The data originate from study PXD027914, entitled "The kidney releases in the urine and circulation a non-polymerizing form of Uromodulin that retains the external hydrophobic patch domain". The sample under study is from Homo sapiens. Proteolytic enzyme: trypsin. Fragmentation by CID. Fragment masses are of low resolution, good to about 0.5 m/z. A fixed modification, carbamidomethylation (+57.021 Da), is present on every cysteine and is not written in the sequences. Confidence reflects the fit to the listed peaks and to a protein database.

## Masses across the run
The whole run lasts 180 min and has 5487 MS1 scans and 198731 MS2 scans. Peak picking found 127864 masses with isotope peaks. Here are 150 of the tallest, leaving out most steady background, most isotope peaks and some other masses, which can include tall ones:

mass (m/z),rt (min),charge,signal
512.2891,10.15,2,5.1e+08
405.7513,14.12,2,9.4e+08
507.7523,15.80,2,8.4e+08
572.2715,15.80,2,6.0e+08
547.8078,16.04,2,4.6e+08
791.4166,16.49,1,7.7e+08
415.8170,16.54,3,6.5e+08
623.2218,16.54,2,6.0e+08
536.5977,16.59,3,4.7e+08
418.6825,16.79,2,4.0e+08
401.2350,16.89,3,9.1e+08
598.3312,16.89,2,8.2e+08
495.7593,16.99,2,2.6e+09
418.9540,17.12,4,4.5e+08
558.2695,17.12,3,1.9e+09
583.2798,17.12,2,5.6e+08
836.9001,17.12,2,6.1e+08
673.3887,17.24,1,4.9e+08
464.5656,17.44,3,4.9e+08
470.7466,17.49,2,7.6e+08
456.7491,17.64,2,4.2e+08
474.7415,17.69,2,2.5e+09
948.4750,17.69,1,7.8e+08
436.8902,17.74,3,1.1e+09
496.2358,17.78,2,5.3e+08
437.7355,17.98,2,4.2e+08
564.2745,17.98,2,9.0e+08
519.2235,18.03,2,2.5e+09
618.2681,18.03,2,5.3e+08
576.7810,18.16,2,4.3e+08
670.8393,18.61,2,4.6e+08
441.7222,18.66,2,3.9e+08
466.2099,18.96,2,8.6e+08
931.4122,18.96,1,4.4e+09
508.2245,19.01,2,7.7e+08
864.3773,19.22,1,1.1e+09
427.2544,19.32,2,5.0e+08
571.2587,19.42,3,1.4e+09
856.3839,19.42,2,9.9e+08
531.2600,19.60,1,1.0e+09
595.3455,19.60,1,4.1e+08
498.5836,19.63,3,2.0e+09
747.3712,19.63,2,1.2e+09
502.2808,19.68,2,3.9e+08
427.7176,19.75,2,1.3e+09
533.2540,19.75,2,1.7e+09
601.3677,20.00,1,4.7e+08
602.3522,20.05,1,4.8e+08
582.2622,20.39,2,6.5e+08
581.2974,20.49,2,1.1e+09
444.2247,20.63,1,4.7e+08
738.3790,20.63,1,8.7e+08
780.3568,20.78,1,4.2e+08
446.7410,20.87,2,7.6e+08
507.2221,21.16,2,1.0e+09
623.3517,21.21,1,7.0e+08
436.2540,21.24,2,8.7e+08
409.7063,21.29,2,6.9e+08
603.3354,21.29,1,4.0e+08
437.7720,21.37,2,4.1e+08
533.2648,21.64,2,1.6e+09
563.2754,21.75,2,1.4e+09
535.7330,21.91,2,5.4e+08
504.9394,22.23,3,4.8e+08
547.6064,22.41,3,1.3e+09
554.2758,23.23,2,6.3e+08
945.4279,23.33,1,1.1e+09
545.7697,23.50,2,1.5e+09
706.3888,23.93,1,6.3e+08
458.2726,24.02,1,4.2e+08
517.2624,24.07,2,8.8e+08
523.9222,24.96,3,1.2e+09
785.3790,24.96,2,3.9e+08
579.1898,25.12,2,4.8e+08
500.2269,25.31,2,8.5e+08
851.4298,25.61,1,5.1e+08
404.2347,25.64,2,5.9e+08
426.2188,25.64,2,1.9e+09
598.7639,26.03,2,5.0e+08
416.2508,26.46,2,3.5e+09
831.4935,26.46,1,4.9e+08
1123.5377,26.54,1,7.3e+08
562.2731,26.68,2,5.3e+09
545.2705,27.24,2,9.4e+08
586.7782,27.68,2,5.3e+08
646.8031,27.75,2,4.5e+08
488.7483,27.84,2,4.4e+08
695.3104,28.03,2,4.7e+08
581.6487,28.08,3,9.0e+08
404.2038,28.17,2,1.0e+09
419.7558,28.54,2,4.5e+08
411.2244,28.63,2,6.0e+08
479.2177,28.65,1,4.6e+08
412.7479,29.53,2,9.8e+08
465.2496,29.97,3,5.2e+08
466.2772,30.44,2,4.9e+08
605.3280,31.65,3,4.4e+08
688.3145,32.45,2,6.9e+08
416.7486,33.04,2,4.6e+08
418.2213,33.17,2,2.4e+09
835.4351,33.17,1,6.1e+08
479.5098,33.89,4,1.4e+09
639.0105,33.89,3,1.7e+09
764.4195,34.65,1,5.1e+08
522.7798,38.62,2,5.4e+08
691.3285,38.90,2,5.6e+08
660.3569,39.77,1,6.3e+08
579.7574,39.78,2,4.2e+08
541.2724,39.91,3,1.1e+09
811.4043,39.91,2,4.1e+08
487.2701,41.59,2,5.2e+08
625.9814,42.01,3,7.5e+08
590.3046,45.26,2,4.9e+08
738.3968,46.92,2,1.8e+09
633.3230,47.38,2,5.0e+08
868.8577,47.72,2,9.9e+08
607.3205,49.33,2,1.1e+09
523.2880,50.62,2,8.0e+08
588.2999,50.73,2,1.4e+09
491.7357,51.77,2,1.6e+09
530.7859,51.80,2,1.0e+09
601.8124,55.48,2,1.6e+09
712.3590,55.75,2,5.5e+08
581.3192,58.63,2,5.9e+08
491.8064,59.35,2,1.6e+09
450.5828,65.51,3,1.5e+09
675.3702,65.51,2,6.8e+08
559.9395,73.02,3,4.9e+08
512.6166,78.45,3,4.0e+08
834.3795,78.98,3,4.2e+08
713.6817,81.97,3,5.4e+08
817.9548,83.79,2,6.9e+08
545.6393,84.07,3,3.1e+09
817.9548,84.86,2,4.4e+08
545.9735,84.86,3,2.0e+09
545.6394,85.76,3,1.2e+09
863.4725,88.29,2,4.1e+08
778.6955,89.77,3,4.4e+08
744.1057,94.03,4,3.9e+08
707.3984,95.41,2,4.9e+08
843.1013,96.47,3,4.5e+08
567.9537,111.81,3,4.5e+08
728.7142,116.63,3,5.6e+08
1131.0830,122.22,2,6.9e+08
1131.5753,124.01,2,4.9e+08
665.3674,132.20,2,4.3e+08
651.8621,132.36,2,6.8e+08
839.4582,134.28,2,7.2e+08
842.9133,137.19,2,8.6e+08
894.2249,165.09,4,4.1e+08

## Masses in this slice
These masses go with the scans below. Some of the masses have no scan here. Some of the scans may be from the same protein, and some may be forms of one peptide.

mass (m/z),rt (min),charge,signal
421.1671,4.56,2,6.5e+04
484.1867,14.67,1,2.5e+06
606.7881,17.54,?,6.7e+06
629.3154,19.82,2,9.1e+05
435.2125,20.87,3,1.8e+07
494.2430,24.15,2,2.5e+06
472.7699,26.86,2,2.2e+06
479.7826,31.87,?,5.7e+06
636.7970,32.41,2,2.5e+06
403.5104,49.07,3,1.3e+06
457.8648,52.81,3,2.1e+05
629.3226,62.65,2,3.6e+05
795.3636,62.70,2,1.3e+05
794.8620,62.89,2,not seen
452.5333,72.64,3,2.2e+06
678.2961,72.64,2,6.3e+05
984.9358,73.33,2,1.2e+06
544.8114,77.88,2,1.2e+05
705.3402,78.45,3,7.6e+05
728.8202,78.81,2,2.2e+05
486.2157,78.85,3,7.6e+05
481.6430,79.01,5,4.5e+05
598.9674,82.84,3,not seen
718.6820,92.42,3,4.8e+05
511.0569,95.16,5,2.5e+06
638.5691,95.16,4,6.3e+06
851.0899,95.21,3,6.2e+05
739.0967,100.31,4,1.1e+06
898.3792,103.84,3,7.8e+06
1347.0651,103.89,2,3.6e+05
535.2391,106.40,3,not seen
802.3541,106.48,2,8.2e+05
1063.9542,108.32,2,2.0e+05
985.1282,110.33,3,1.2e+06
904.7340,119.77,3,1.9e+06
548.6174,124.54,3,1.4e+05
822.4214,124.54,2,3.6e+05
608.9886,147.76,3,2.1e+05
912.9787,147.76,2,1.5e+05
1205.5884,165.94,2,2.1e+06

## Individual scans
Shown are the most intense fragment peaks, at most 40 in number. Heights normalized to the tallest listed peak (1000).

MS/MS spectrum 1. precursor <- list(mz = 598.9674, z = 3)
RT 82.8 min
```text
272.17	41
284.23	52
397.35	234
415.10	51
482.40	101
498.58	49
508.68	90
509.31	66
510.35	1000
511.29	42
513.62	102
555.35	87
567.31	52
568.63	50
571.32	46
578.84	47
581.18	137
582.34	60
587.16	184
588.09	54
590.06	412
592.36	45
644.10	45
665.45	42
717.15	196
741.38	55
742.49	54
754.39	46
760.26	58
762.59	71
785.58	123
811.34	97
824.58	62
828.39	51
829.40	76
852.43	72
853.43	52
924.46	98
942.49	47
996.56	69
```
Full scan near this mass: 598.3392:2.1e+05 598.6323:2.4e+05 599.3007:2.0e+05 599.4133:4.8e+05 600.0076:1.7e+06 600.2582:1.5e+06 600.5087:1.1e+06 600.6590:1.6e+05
Labelled peaks:
284.23 y2 +HK
555.35 y5 +GDV
741.38 y6 +W
828.39 y7 +S
567.31 b5
852.43 b7 +WV
811.34 y7-NH3
924.46 y8-NH3
Putative peptide: SHDQVWVLSWGDVHK picked at isotope +2 90%

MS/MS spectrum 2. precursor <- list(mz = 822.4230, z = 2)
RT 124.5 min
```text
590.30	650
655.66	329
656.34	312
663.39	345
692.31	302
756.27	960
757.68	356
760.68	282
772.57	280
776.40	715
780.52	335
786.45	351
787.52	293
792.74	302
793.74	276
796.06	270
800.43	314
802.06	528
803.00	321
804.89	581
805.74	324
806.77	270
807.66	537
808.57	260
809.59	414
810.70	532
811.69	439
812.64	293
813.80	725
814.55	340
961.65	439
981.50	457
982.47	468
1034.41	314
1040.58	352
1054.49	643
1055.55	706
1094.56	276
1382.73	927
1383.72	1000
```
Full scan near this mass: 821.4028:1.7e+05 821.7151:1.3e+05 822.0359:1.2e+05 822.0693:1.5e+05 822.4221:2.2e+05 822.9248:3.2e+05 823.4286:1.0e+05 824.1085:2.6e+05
Labelled peaks:
590.30 y5
981.50 y8 +YEV
1094.56 y9 +L
663.39 b6
1054.49 b9 +YEV
1382.73 b12 +SQL
813.80 precursor-H2O 2+
1383.72 b12 M+1
Putative peptide: MLAAYLYEVSQLKD 90%

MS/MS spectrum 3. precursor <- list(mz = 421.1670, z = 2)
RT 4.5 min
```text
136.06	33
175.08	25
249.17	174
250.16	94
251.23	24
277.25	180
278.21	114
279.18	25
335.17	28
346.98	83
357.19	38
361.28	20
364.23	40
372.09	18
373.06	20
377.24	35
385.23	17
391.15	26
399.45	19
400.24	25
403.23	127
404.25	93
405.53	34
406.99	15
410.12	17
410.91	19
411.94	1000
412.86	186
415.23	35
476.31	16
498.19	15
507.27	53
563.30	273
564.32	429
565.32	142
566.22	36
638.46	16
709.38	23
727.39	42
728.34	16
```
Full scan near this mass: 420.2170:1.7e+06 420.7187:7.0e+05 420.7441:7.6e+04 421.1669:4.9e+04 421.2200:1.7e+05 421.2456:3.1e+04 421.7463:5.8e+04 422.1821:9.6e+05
Labelled peaks:
175.08 y1 +R
346.98 y3 +DG
507.27 y4 +C
727.39 y6 +GY
364.23 y6 2+
335.17 b3 +NGY
709.38 y6-H2O
411.94 precursor-H2O 2+
136.06 Y immonium
728.34 y6 M+1
Putative peptide: NGYCDGR 25%; something unlisted 75%

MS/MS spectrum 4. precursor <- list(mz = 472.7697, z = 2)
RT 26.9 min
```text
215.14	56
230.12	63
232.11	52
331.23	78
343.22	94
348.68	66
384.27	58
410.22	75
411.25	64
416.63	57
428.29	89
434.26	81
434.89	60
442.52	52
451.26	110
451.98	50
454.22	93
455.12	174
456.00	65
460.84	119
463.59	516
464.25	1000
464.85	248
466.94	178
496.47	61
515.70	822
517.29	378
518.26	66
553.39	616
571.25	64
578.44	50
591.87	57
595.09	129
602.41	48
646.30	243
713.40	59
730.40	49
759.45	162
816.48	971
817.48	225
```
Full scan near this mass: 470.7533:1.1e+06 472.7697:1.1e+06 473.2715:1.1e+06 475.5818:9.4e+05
Labelled peaks:
232.11 y2 +GR
331.23 y3 +V
517.29 y4 +W
646.30 y5 +E
759.45 y6 +L
816.48 y7 +G
428.29 b4
713.40 b6 +WV
215.14 y2-NH3
410.22 b4-H2O
464.25 precursor-H2O 2+
518.26 y4 M+1
817.48 y7 M+1
Putative peptide: KGLEWVGR 99%

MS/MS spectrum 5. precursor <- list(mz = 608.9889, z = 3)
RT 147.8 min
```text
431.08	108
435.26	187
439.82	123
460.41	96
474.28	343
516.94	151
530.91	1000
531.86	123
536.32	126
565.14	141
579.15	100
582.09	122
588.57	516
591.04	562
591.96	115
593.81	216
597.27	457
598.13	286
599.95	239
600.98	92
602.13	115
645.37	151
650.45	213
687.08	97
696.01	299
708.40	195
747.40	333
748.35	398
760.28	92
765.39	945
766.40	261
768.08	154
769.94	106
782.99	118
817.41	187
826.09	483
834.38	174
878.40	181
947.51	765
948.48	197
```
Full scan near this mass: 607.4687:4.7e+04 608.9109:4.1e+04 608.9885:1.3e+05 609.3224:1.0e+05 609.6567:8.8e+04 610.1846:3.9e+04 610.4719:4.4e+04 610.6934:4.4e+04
Labelled peaks:
435.26 y3 +FIR
536.32 y4 +T
650.45 y5 +N
765.39 y6 +N(deam)
878.40 y7 +I
439.82 y7 2+
834.38 b7
947.51 b8 +L
474.28 b8 2+
530.91 b9 2+ +I
588.57 b10 2+ +N(deam)
645.37 b11 2+ +N
696.01 b12 2+ +T
826.09 b14 2+ +FI
747.40 y6-H2O
748.35 y6-NH3
766.40 y6 M+1
948.48 b8 M+1
Putative peptide: NFKDITDLIN(deam)NTFIR 90%; NFKDITDLINN(deam)TFIR 5%
The fragments leave the site open.

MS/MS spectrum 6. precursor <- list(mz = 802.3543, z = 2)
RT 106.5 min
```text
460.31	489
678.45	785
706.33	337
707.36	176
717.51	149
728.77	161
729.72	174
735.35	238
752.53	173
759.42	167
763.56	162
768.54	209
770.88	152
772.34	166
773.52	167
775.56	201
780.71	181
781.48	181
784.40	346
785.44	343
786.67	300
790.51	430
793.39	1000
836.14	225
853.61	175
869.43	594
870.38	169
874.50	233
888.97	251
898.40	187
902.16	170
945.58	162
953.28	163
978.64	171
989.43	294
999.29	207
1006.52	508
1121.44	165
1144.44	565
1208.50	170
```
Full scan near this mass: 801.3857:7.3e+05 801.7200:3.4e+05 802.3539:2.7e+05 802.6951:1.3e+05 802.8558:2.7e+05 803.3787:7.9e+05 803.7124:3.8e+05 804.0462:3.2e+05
Labelled peaks:
460.31 y3 +WVR
706.33 y5 +MD
869.43 y6 +Y
1006.52 y7 +H
1121.44 y8 +D
1208.50 y9 +S
678.45 y10 2+ +F
728.77 y11 2+ +T
735.35 b6
898.40 b7 +Y
1144.44 b9 +MD
989.43 y7-NH3
793.39 precursor-H2O 2+
707.36 y5 M+1
870.38 y6 M+1
Putative peptide: FTFSDHYMDWVR 99%

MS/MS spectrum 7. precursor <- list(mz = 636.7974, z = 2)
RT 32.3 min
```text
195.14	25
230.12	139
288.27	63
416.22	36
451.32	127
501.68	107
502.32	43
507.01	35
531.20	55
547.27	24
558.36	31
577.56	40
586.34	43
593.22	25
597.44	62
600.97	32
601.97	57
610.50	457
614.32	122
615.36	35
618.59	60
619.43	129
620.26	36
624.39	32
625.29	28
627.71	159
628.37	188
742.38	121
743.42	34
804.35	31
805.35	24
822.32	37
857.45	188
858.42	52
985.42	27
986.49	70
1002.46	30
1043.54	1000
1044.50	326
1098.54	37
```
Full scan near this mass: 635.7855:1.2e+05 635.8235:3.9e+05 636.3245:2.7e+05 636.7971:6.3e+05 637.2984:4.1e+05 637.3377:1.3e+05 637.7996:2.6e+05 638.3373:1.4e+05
Labelled peaks:
288.27 y2 +LR
451.32 y3 +Y
614.32 y4 +Y
742.38 y5 +Q
857.45 y6 +D
986.49 y7 +E
1043.54 y8 +G
586.34 y9 2+ +Q
230.12 b2 +TQ
416.22 b4 +GE
531.20 b5 +D
822.32 b7 +QY
985.42 b8 +Y
1098.54 b9 +L
804.35 b7-H2O
627.71 precursor-H2O 2+
615.36 y4 M+1
743.42 y5 M+1
858.42 y6 M+1
1044.50 y8 M+1
Putative peptide: TQGEDQYYLR 99%

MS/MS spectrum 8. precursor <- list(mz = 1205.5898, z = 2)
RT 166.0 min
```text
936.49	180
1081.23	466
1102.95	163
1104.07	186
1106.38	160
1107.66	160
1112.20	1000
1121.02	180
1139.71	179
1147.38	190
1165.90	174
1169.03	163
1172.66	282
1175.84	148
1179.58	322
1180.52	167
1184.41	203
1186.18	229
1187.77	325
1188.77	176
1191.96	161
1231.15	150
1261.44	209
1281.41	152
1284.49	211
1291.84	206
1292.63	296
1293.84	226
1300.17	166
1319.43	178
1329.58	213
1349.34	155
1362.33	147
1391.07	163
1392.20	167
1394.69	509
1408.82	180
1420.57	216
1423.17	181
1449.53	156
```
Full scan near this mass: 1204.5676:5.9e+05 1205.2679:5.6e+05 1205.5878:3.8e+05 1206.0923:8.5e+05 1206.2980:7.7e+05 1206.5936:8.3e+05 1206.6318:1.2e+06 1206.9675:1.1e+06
Labelled peaks:
936.49 y7
1179.58 y9 +NE
1292.63 y10 +L
1420.57 y11 +Q
1180.52 y9 M+1
Putative peptide: MLN(deam)TSSLLEQLNEQFNWVSR 35%; something unlisted 65%

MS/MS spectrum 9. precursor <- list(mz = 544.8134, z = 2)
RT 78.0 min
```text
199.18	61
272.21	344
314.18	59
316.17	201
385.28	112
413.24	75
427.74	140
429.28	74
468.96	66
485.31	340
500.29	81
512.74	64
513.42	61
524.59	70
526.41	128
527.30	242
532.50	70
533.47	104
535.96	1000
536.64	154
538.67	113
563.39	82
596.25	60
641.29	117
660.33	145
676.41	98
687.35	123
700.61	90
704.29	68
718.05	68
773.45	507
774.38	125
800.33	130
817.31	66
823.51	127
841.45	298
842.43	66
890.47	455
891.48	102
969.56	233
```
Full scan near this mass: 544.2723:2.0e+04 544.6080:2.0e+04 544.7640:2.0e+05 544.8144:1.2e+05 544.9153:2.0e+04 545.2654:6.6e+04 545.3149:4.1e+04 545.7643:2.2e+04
Labelled peaks:
563.39 y5
676.41 y6 +L
890.47 y8 +DV
199.18 b2 +VV
314.18 b3 +D
413.24 b4 +V
526.41 b5 +L
641.29 b6 +D
841.45 b8 +SI
969.56 b9 +K
485.31 b9 2+
823.51 b8-H2O
385.28 a4
535.96 precursor-H2O 2+
842.43 b8 M+1
891.48 y8 M+1
Putative peptide: VVDVLDSIKT 99%

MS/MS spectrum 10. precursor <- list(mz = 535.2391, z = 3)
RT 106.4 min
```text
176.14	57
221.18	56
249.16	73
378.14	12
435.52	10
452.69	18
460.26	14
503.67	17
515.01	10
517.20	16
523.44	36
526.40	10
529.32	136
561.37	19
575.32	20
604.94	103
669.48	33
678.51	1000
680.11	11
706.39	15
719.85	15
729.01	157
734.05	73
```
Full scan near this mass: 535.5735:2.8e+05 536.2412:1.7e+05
Labelled peaks:
604.94 y9 2+
678.51 y10 2+ +F
729.01 y11 2+ +T
249.16 b2 +FT
669.48 y10-H2O 2+
221.18 a2
529.32 precursor-H2O 3+
Putative peptide: FTFSDHYMDWVR 99%

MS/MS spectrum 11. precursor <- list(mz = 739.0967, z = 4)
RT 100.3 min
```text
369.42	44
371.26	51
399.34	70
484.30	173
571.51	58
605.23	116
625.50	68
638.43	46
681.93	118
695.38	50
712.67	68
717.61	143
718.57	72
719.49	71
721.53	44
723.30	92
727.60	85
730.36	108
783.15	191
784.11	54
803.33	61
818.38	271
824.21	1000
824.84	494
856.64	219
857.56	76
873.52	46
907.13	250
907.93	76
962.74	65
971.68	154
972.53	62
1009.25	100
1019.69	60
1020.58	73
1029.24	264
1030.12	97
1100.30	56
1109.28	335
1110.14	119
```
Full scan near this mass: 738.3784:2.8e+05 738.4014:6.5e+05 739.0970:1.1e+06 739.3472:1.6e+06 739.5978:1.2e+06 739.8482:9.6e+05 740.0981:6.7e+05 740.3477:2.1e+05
Labelled peaks:
625.50 y9 2+
681.93 y10 2+ +L
717.61 y11 2+ +A
783.15 y12 2+ +M
856.64 y13 2+ +M(ox)
907.13 y14 2+ +T
605.23 y14 3+
971.68 y15 2+ +E
1029.24 y16 2+ +N(deam)
1109.28 y17 2+ +C
824.21 y20 3+ +PGV
371.26 b3 +LKE
484.30 b4 +L
638.43 b6 +PG
369.42 b7 2+ +V
695.38 b12 2+
Putative peptide: LKELPGVCN(deam)ETM(ox)MALWEECKPCLK 75%; LKELPGVCN(deam)ETMM(ox)ALWEECKPCLK 20%
The fragments leave the site open.

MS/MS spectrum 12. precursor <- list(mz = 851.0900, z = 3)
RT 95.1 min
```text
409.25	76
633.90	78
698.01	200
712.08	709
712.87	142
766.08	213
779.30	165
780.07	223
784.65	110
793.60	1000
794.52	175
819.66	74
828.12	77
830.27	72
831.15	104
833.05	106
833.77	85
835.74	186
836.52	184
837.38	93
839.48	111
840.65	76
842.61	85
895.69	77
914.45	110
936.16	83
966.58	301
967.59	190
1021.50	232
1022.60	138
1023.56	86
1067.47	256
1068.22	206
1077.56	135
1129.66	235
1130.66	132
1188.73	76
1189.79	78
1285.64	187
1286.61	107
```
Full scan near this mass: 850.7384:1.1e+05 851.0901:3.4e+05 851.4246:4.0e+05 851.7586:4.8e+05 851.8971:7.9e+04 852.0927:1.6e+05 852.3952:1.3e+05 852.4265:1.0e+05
Labelled peaks:
409.25 y3 +PHR
966.58 y8
1129.66 y9 +Y
633.90 y10 2+ +H
766.08 y12 2+ +TY
936.16 y15 2+ +PQD
1021.50 b8
1285.64 b10 +TY
712.08 b11 2+ +H
793.60 b12 2+ +Y
784.65 b12-H2O 2+
967.59 y8 M+1
1022.60 b8 M+1
1130.66 y9 M+1
1286.61 b10 M+1
Putative peptide: FFTREPQDTYHYLPFSLPHR 90%

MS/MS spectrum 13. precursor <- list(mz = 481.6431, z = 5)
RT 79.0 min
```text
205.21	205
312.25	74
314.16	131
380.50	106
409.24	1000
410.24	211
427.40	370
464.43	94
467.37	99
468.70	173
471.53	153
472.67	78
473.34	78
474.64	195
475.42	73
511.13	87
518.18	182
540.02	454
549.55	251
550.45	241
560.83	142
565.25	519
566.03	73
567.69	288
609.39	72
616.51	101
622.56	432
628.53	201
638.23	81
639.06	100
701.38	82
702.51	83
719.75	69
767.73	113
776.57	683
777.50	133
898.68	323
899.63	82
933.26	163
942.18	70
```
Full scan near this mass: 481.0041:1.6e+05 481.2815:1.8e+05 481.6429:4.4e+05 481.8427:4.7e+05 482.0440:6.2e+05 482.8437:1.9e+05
Labelled peaks:
312.25 y2 +HR
409.24 y3 +P
205.21 y3 2+
609.39 y5 +SL
427.40 y7 2+ +PF
565.25 y9 2+ +YL
511.13 y12 3+ +TYH
549.55 y13 3+ +D
380.50 b6 2+
638.23 b10 2+
776.57 b12 2+ +YL
518.18 b12 3+
898.68 b14 2+ +PF
942.18 b15 2+ +S
628.53 b15 3+
560.83 b9-H2O 2+
410.24 y3 M+1
Putative peptide: FTREPQDTYHYLPFSLPHR 99%

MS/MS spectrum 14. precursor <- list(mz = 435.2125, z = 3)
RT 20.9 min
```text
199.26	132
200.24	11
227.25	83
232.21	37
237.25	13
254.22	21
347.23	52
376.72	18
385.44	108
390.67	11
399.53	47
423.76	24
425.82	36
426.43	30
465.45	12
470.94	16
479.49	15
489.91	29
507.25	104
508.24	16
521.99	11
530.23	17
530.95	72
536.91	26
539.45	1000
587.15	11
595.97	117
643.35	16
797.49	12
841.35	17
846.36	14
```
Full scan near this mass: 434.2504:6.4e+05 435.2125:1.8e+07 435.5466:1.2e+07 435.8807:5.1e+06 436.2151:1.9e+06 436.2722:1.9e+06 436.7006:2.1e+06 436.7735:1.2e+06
Labelled peaks:
232.21 y2 +GR
347.23 y3 +D
507.25 y4 +C
254.22 y4 2+
841.35 y7 +NGY
489.91 y8 2+ +H
539.45 y9 2+ +V
595.97 y10 2+ +I
227.25 b2 +LI
797.49 b7
399.53 b7 2+
536.91 b9 2+ +CD
199.26 a2
508.24 y4 M+1
Putative peptide: LIVHNGYCDGR 99%

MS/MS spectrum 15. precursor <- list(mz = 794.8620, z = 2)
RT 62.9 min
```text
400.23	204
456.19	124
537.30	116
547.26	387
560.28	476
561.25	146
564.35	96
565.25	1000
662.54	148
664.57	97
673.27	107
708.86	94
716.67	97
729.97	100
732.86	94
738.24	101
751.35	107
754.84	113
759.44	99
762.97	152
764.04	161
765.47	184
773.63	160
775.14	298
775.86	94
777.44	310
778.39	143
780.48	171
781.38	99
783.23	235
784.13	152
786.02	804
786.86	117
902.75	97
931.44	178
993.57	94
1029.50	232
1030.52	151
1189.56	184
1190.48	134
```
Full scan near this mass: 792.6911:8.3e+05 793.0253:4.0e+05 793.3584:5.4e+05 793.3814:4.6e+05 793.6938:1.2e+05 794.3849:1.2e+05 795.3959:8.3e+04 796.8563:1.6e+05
Labelled peaks:
400.23 y3 +PQR
560.28 y4 +C
673.27 y5 +I
931.44 y7 +EE
738.24 y11 2+
1029.50 b8
1189.56 b9 +C
786.02 precursor-H2O 2+
561.25 y4 M+1
1030.52 b8 M+1
1190.48 b9 M+1
Putative peptide: IFM(ox)SYEEICPQR 99%

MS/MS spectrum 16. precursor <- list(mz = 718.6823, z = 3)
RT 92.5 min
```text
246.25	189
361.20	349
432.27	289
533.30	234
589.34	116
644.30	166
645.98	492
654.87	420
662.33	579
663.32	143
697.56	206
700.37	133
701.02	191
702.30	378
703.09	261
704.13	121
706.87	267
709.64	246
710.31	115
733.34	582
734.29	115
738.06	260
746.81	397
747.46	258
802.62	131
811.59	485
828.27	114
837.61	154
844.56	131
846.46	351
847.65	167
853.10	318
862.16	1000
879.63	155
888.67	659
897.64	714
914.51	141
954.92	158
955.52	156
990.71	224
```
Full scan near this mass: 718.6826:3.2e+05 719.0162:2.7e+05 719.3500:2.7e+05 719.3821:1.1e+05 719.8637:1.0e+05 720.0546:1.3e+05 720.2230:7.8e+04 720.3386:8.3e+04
Labelled peaks:
246.25 y2 +AR
361.20 y3 +D
432.27 y4 +A
533.30 y5 +T
662.33 y6 +E
733.34 y7 +A
846.46 y8 +L
709.64 y13 2+
654.87 b13 2+
746.81 b15 2+ +LA
811.59 b16 2+ +E
862.16 b17 2+ +T
897.64 b18 2+ +A
954.92 b19 2+ +D
990.71 b20 2+ +A
644.30 y6-H2O
700.37 y13-H2O 2+
589.34 b12-H2O 2+
645.98 b13-H2O 2+
738.06 b15-H2O 2+
802.62 b16-H2O 2+
853.10 b17-H2O 2+
888.67 b18-H2O 2+
663.32 y6 M+1
734.29 y7 M+1
847.65 y8 M+1
Putative peptide: SHAASDAPEN(deam)LTLLAETADAR 80%; something unlisted 20%

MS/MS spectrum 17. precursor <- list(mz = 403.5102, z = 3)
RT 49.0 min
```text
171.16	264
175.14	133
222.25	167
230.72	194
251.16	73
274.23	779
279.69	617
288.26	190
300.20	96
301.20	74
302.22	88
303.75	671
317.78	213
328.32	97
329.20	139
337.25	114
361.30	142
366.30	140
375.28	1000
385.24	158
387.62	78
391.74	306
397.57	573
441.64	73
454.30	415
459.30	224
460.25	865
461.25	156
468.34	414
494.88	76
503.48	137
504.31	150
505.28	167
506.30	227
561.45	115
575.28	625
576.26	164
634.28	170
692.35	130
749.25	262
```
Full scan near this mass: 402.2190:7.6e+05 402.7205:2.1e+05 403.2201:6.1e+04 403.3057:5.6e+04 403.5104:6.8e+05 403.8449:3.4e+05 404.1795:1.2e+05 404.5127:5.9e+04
Labelled peaks:
175.14 y1 +R
274.23 y2 +V
460.25 y3 +W
230.72 y3 2+
575.28 y4 +D
288.26 y4 2+
561.45 y8 2+
634.28 b5
317.78 b5 2+
749.25 b6 +D
375.28 b6 2+
468.34 b7 2+ +W
494.88 y7-H2O 2+
366.30 b6-H2O 2+
459.30 b7-H2O 2+
397.57 precursor-H2O 3+
461.25 y3 M+1
576.26 y4 M+1
Putative peptide: SDHYMDWVR 99%

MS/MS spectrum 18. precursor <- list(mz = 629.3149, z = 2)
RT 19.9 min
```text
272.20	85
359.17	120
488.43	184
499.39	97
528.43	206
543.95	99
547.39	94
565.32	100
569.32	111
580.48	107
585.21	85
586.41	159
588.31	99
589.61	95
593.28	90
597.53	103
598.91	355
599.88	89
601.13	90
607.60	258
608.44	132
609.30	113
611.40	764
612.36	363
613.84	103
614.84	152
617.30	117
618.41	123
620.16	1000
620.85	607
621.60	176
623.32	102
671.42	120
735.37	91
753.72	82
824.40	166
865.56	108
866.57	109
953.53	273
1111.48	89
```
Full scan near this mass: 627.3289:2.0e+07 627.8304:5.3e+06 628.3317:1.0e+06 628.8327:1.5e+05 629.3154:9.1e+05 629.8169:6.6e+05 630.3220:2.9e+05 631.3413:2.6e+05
Labelled peaks:
547.39 y5
953.53 b7
1111.48 b9 +GT
824.40 y7 or b6
620.16 precursor-H2O 2+
Putative peptide: NRYNYIEGTK 55%; something unlisted 45%

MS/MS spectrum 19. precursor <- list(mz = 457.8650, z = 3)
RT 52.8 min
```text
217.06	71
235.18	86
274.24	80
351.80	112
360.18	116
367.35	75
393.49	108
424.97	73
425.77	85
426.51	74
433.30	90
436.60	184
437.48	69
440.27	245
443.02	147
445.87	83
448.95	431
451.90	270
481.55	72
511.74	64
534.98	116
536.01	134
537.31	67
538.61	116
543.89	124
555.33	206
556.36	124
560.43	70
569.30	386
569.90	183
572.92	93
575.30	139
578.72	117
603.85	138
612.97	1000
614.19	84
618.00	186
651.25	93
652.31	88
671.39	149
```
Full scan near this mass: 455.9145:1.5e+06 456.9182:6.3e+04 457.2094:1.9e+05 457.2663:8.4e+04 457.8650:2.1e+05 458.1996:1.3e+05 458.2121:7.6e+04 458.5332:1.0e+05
Labelled peaks:
274.24 y2 +VR
575.30 y4 +DW
511.74 y7 2+ +HYM(ox)
569.30 y8 2+ +D
612.97 y9 2+ +S
235.18 b2 +FS
560.43 y8-H2O 2+
217.06 b2-H2O
Putative peptide: FSDHYM(ox)DWVR 99%

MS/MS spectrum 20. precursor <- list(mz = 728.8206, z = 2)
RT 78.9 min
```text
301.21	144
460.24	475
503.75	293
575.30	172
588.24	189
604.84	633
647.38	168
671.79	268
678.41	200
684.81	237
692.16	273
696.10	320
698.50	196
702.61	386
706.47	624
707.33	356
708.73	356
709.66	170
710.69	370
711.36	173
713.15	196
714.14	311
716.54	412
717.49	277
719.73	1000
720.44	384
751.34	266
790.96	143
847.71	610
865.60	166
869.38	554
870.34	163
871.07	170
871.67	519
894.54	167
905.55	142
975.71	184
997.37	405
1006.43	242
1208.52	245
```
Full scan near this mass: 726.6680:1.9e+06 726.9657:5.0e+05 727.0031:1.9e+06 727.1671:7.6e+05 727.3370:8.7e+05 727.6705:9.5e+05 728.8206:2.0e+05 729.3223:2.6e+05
Relative to scan 6, the neutral mass is about 147.07 Da lighter. The peaks in common include scan 6's y3, y5, y6, y7, y9 and y10 2+. Shifted by that mass: that scan's b6 to 588.24 (b5 here), b7 to 751.34 (b6 here), b9 to 997.37 (b8 here).
Labelled peaks:
460.24 y3 +WVR
575.30 y4 +D
706.47 y5 +M
869.38 y6 +Y
1006.43 y7 +H
503.75 y7 2+
1208.52 y9 +SD
604.84 y9 2+
678.41 y10 2+ +F
588.24 b5
751.34 b6 +Y
997.37 b8 +MD
719.73 precursor-H2O 2+
707.33 y5 M+1
870.34 y6 M+1
Putative peptide: TFSDHYMDWVR 99%

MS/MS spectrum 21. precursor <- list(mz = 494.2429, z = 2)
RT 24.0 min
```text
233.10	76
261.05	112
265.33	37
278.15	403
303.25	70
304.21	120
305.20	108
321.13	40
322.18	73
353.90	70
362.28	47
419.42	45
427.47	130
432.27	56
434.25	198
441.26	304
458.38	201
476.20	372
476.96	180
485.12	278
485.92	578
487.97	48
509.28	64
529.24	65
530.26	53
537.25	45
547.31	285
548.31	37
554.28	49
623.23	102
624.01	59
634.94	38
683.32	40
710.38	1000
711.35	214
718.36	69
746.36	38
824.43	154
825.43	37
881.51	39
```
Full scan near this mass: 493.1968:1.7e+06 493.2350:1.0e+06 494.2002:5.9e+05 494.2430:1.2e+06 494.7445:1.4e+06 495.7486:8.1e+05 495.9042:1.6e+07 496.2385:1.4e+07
Labelled peaks:
305.20 y3 +GTK
434.25 y4 +E
547.31 y5 +I
710.38 y6 +Y
824.43 y7 +N
278.15 b2 +YN
441.26 b3 +Y
554.28 b4 +I
683.32 b5 +E
529.24 y5-H2O
261.05 b2-NH3
537.25 b4-NH3
485.12 precursor-H2O 2+
548.31 y5 M+1
711.35 y6 M+1
825.43 y7 M+1
Putative peptide: YNYIEGTK 99%

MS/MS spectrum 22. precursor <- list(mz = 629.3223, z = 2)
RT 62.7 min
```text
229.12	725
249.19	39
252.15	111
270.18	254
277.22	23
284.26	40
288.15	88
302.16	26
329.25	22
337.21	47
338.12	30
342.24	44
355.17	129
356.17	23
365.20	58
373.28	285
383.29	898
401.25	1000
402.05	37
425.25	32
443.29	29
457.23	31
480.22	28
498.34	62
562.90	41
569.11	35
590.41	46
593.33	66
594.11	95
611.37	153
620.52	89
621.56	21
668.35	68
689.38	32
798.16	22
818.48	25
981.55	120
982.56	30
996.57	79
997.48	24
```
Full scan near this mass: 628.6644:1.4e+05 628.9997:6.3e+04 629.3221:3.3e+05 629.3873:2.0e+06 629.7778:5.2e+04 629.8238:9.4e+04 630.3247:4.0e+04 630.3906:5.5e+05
Relative to scan 2, this peptide measures about 386.20 Da lighter. Shared peaks include scan 2's y5 and y8. Moved by the same mass: that scan's b6 to 277.22 (b2 here), b9 to 668.35 (b5 here), b12 to 996.57 (b8 here).
Labelled peaks:
590.41 y5
689.38 y6 +V
818.48 y7 +E
981.55 y8 +Y
277.22 b2 +YL
668.35 b5 +YEV
996.57 b8 +SQL
249.19 a2
620.52 precursor-H2O 2+
982.56 y8 M+1
997.48 b8 M+1
Putative peptide: YLYEVSQLKD 99%

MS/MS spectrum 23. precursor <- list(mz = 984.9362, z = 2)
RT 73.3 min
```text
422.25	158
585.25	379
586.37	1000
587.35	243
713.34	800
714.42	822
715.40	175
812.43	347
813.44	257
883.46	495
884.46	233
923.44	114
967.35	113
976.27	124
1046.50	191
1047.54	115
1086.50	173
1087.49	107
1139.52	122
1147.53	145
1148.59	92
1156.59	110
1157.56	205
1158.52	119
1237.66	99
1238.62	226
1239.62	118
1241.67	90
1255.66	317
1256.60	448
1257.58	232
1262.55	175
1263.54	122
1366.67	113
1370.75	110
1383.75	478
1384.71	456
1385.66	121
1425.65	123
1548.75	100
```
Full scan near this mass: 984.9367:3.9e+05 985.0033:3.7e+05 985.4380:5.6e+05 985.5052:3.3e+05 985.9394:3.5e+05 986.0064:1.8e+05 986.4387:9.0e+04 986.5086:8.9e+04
Labelled peaks:
422.25 y3 +SCR
585.25 y4 +Y
713.34 y5 +Q
812.43 y6 +V
883.46 y7 +A
1046.50 y8 +Y
1147.53 y9 +T
1262.55 y10 +D
1425.65 y11 +Y
923.44 b8
1086.50 b9 +Y
1157.56 b10 +A
1256.60 b11 +V
1139.52 b10-H2O
1238.62 b11-H2O
1366.67 b12-H2O
976.27 precursor-H2O 2+
884.46 y7 M+1
1047.54 y8 M+1
1087.49 b9 M+1
1148.59 y9 M+1
1158.52 b10 M+1
1239.62 b11-H2O M+1
1257.58 b11 M+1
1263.54 y10 M+1
Putative peptide: IVDTDYDTYAVQYSCR 99%

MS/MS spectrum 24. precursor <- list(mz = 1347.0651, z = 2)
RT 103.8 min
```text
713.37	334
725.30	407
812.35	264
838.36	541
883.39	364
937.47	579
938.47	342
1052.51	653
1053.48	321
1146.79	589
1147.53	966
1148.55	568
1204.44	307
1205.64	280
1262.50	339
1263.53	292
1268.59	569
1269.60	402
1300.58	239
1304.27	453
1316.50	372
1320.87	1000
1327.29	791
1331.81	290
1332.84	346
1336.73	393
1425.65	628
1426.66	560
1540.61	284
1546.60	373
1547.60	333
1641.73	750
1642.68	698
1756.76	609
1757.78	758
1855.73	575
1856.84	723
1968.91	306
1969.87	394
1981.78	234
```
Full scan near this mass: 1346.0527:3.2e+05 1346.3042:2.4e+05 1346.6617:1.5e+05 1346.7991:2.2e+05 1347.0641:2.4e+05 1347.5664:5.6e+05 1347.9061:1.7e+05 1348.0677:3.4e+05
Against scan 23, the neutral mass is about 724.26 Da heavier. The peaks in common include that scan's y5, y6, y7, y9, y10 and y11.
Labelled peaks:
713.37 y5
812.35 y6 +V
883.39 y7 +A
1147.53 y9 +TY
1262.50 y10 +D
1425.65 y11 +Y
1540.61 y12 +D
1641.73 y13 +T
1756.76 y14 +D
1855.73 y15 +V
1968.91 y16 +I
1146.79 y18 2+ +HW
725.30 b6
838.36 b7 +I
937.47 b8 +V
1052.51 b9 +D
1268.59 b11 +TD
1546.60 b13 +YD
938.47 b8 M+1
1053.48 b9 M+1
1148.55 y9 M+1
1263.53 y10 M+1
1269.60 b11 M+1
1426.66 y11 M+1
1547.60 b13 M+1
1642.68 y13 M+1
1757.78 y14 M+1
1856.84 y15 M+1
1969.87 y16 M+1
Putative peptide: GNDDHWIVDTDYDTYAVQYSCR 99%

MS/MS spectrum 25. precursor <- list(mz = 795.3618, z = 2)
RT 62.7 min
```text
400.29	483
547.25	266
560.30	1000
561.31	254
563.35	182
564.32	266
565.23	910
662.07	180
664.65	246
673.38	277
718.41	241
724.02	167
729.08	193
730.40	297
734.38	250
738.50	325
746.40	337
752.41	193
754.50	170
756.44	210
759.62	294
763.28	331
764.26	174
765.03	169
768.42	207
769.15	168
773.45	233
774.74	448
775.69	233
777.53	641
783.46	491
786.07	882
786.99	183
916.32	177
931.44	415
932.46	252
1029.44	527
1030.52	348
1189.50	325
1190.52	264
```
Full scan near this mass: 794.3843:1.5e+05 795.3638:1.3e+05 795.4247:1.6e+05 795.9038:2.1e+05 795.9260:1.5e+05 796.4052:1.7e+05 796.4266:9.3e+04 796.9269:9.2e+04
Labelled peaks:
400.29 y3 +PQR
560.30 y4 +C
673.38 y5 +I
931.44 y7 +EE
738.50 y11 2+
916.32 b7
1029.44 b8 +I
1189.50 b9 +C
786.07 precursor-H2O 2+
561.31 y4 M+1
932.46 y7 M+1
1030.52 b8 M+1
1190.52 b9 M+1
Putative peptide: IFM(ox)SYEEICPQR picked at isotope +1 99%

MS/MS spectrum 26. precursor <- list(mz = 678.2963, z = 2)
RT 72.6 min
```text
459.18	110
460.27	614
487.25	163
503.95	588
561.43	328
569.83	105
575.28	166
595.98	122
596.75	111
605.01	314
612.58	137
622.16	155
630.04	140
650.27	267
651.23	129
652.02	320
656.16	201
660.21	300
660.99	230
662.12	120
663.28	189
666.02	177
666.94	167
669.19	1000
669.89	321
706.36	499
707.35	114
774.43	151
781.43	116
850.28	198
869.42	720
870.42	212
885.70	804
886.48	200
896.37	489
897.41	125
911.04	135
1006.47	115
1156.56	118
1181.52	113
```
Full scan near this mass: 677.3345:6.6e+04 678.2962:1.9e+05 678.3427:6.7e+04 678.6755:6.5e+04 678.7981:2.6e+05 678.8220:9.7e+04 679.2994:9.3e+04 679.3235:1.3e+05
Relative to scan 19, the neutral mass is about 16.00 Da lighter. The peaks in common include that scan's y4. Shifted by that mass, divided by the ion's charge: scan 19's y7 2+ to 503.95, y8 2+ to 561.43, y9 2+ to 605.01.
Labelled peaks:
460.27 y3 +WVR
575.28 y4 +D
706.36 y5 +M
869.42 y6 +Y
1006.47 y7 +H
503.95 y7 2+
561.43 y8 2+ +D
605.01 y9 2+ +S
487.25 b4
650.27 b5 +Y
781.43 b6 +M
896.37 b7 +D
1181.52 b9 +WV
459.18 a4
669.19 precursor-H2O 2+
651.23 b5 M+1
707.35 y5 M+1
870.42 y6 M+1
897.41 b7 M+1
Putative peptide: FSDHYMDWVR 99%

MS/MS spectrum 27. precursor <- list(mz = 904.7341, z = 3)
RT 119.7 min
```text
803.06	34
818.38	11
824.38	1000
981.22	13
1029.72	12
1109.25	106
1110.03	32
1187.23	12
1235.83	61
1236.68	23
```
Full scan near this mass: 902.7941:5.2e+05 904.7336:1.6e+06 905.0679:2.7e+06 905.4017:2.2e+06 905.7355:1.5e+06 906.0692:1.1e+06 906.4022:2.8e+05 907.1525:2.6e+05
Labelled peaks:
1109.25 y17 2+
1235.83 y20 2+ +PGV
824.38 y20 3+
Putative peptide: ELPGVCN(deam)ETMM(ox)ALWEECKPCLK 25%; ELPGVCN(deam)ETM(ox)MALWEECKPCLK 25%; something unlisted 50%
The fragments leave the site open.

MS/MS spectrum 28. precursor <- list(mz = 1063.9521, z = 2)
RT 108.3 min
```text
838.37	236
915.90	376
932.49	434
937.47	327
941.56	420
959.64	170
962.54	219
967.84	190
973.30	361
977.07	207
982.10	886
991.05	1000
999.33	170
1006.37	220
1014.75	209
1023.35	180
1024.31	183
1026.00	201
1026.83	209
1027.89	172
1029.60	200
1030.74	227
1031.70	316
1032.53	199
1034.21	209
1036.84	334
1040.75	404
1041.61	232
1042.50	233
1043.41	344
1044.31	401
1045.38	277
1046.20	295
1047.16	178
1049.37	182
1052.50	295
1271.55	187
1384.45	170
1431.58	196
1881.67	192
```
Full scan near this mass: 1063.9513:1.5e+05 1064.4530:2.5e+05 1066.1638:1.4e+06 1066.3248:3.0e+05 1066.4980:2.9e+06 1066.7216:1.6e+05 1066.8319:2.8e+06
Against scan 24, the neutral mass is about 566.23 Da lighter. Shared peaks include scan 24's b7, b8 and b9.
Labelled peaks:
838.37 b7
937.47 b8 +V
1052.50 b9 +D
1431.58 b12 +TDY
1881.67 b16
941.56 b16 2+
991.05 b17 2+ +V
1271.55 y11-H2O
Putative peptide: GNDDHWIVDTDYDTYAVQ 65%; something unlisted 35%

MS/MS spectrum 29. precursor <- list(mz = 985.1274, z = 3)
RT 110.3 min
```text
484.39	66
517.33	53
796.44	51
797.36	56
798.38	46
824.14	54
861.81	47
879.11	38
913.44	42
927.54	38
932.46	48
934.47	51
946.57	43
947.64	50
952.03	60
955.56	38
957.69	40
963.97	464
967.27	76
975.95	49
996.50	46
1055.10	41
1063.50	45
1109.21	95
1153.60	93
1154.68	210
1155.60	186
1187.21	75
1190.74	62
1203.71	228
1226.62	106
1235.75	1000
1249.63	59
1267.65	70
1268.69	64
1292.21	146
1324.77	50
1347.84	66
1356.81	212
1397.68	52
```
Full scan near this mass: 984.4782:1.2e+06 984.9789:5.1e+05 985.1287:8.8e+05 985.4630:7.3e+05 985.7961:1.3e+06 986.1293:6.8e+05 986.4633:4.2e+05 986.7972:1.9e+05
Labelled peaks:
517.33 y4
934.47 y7 +ECK
1063.50 y8 +E
1249.63 y9 +W
1109.21 y17 2+
1187.21 y19 2+ +GV
1235.75 y20 2+ +P
1292.21 y21 2+ +L
1356.81 y22 2+ +E
947.64 y23 3+ +K
484.39 b4
796.44 b14 2+
1267.65 b21 2+
1226.62 y20-H2O 2+
Putative peptide: LKELPGVCN(deam)ETM(ox)MALWEECKPCLK 40%; LKELPGVCN(deam)ETMM(ox)ALWEECKPCLK 40%; LKELP(ox)GVCN(deam)ETMMALWEECKPCLK 10%
The fragments leave the site open.

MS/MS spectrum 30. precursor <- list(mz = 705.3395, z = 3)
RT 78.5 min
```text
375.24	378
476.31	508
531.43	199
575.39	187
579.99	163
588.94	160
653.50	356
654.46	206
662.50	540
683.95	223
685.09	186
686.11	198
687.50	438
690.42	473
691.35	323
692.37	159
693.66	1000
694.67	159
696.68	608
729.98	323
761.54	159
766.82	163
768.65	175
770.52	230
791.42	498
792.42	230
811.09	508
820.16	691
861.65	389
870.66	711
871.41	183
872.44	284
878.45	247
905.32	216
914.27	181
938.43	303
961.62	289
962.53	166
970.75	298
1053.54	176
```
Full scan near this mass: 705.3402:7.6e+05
Labelled peaks:
375.24 y3 +SLR
476.31 y4 +T
575.39 y5 +V
690.42 y6 +N(deam)
791.42 y7 +T
938.43 y8 +F
1053.54 y9 +D
531.43 b10 2+
588.94 b11 2+ +D
662.50 b12 2+ +F
770.52 b14 2+ +TN(deam)
820.16 b15 2+ +V
870.66 b16 2+ +T
914.27 b17 2+ +S
970.75 b18 2+ +L
579.99 b11-H2O 2+
653.50 b12-H2O 2+
761.54 b14-H2O 2+
961.62 b18-H2O 2+
792.42 y7 M+1
Putative peptide: HLYTTTGGETDFTN(deam)VTSLR 99%

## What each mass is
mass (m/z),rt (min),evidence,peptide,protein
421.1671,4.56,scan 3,NGYCDGR (only a guess),"RBP4, if the peptide is right"
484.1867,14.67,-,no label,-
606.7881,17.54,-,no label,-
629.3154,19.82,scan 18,NRYNYIEGTK (uncertain),"CNDP2, if the peptide is right"
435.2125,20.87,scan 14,LIVHNGYCDGR,RBP4
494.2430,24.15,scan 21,YNYIEGTK,CNDP2
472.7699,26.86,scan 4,KGLEWVGR,IGHV3-72 (or a close relative)
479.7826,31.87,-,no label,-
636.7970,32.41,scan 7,TQGEDQYYLR,CLU
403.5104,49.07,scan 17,SDHYMDWVR,IGHV3-72
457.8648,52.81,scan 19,FSDHYM(ox)DWVR,IGHV3-72
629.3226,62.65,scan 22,YLYEVSQLKD,CNDP2
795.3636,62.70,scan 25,IFM(ox)SYEEICPQR picked at isotope +1,FSTL4
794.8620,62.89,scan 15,IFM(ox)SYEEICPQR,FSTL4
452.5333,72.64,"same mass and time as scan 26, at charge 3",FSDHYMDWVR,IGHV3-72
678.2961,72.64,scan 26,FSDHYMDWVR,IGHV3-72
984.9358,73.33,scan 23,IVDTDYDTYAVQYSCR,RBP4
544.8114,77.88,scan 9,VVDVLDSIKT,CA2
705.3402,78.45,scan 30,HLYTTTGGETDFTN(deam)VTSLR,SORT1
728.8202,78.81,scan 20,TFSDHYMDWVR,IGHV3-72
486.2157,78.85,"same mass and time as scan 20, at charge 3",TFSDHYMDWVR,IGHV3-72
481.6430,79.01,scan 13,FTREPQDTYHYLPFSLPHR,CLU
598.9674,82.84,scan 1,SHDQVWVLSWGDVHK picked at isotope +2,FSTL4
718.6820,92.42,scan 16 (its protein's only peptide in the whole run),SHAASDAPEN(deam)LTLLAETADAR (uncertain),"HEG1, if the peptide is right (rests on one peptide)"
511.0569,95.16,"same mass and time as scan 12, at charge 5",FFTREPQDTYHYLPFSLPHR,CLU
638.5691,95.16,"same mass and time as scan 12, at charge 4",FFTREPQDTYHYLPFSLPHR,CLU
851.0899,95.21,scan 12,FFTREPQDTYHYLPFSLPHR,CLU
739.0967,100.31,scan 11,LKELPGVCN(deam)ETM(ox)MALWEECKPCLK (site uncertain),CLU
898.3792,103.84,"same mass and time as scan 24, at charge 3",GNDDHWIVDTDYDTYAVQYSCR,RBP4
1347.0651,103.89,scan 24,GNDDHWIVDTDYDTYAVQYSCR,RBP4
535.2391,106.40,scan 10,FTFSDHYMDWVR,IGHV3-72
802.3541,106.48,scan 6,FTFSDHYMDWVR,IGHV3-72
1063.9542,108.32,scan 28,GNDDHWIVDTDYDTYAVQ (uncertain),"RBP4, if the peptide is right"
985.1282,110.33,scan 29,LKELPGVCN(deam)ETM(ox)MALWEECKPCLK (site uncertain),CLU
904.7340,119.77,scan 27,ELPGVCN(deam)ETMM(ox)ALWEECKPCLK (only a guess),"CLU, if the peptide is right"
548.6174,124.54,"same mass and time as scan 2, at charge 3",MLAAYLYEVSQLKD,CNDP2
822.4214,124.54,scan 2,MLAAYLYEVSQLKD,CNDP2
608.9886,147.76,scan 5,NFKDITDLIN(deam)NTFIR (site uncertain),SORT1
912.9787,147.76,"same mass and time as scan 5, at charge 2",NFKDITDLIN(deam)NTFIR (site uncertain),SORT1
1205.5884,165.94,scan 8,MLN(deam)TSSLLEQLNEQFNWVSR (only a guess),"CLU, if the peptide is right"

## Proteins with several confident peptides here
- Scans 1, 15 and 25: 2 peptides of Follistatin-related protein 4 (FSTL4, Q6MZW2). These scans cover residues 482-493 and 552-566 of its 842 residues.
- Scans 2, 21 and 22: 3 peptides of Cytosolic non-specific dipeptidase (CNDP2, Q96KP4). These scans cover residues 454-475 of its 475 residues. Scan 18 may belong here too.
- Scans 4, 6, 10, 17, 19, 20 and 26: 5 peptides of Immunoglobulin heavy variable 3-72 (IGHV3-72, A0A0B4J1Y9). These scans cover residues 46-57 and 62-69 of its 119 residues. 1 of the peptides could also come from a close relative.
- Scans 5 and 30: 2 peptides of Sortilin (SORT1, Q99523). These scans cover residues 153-167 and 393-411 of its 831 residues.
- Scans 7, 11, 12, 13 and 29: 4 peptides of Clusterin (CLU, P10909). These scans cover residues 95-118, 195-214 and 376-385 of its 449 residues. Scans 8 and 27 may belong here too.
- Scans 14, 23 and 24: 3 peptides of Retinol-binding protein 4 (RBP4, P02753). These scans cover residues 118-139 and 185-195 of its 201 residues. Scans 3 and 28 may belong here too.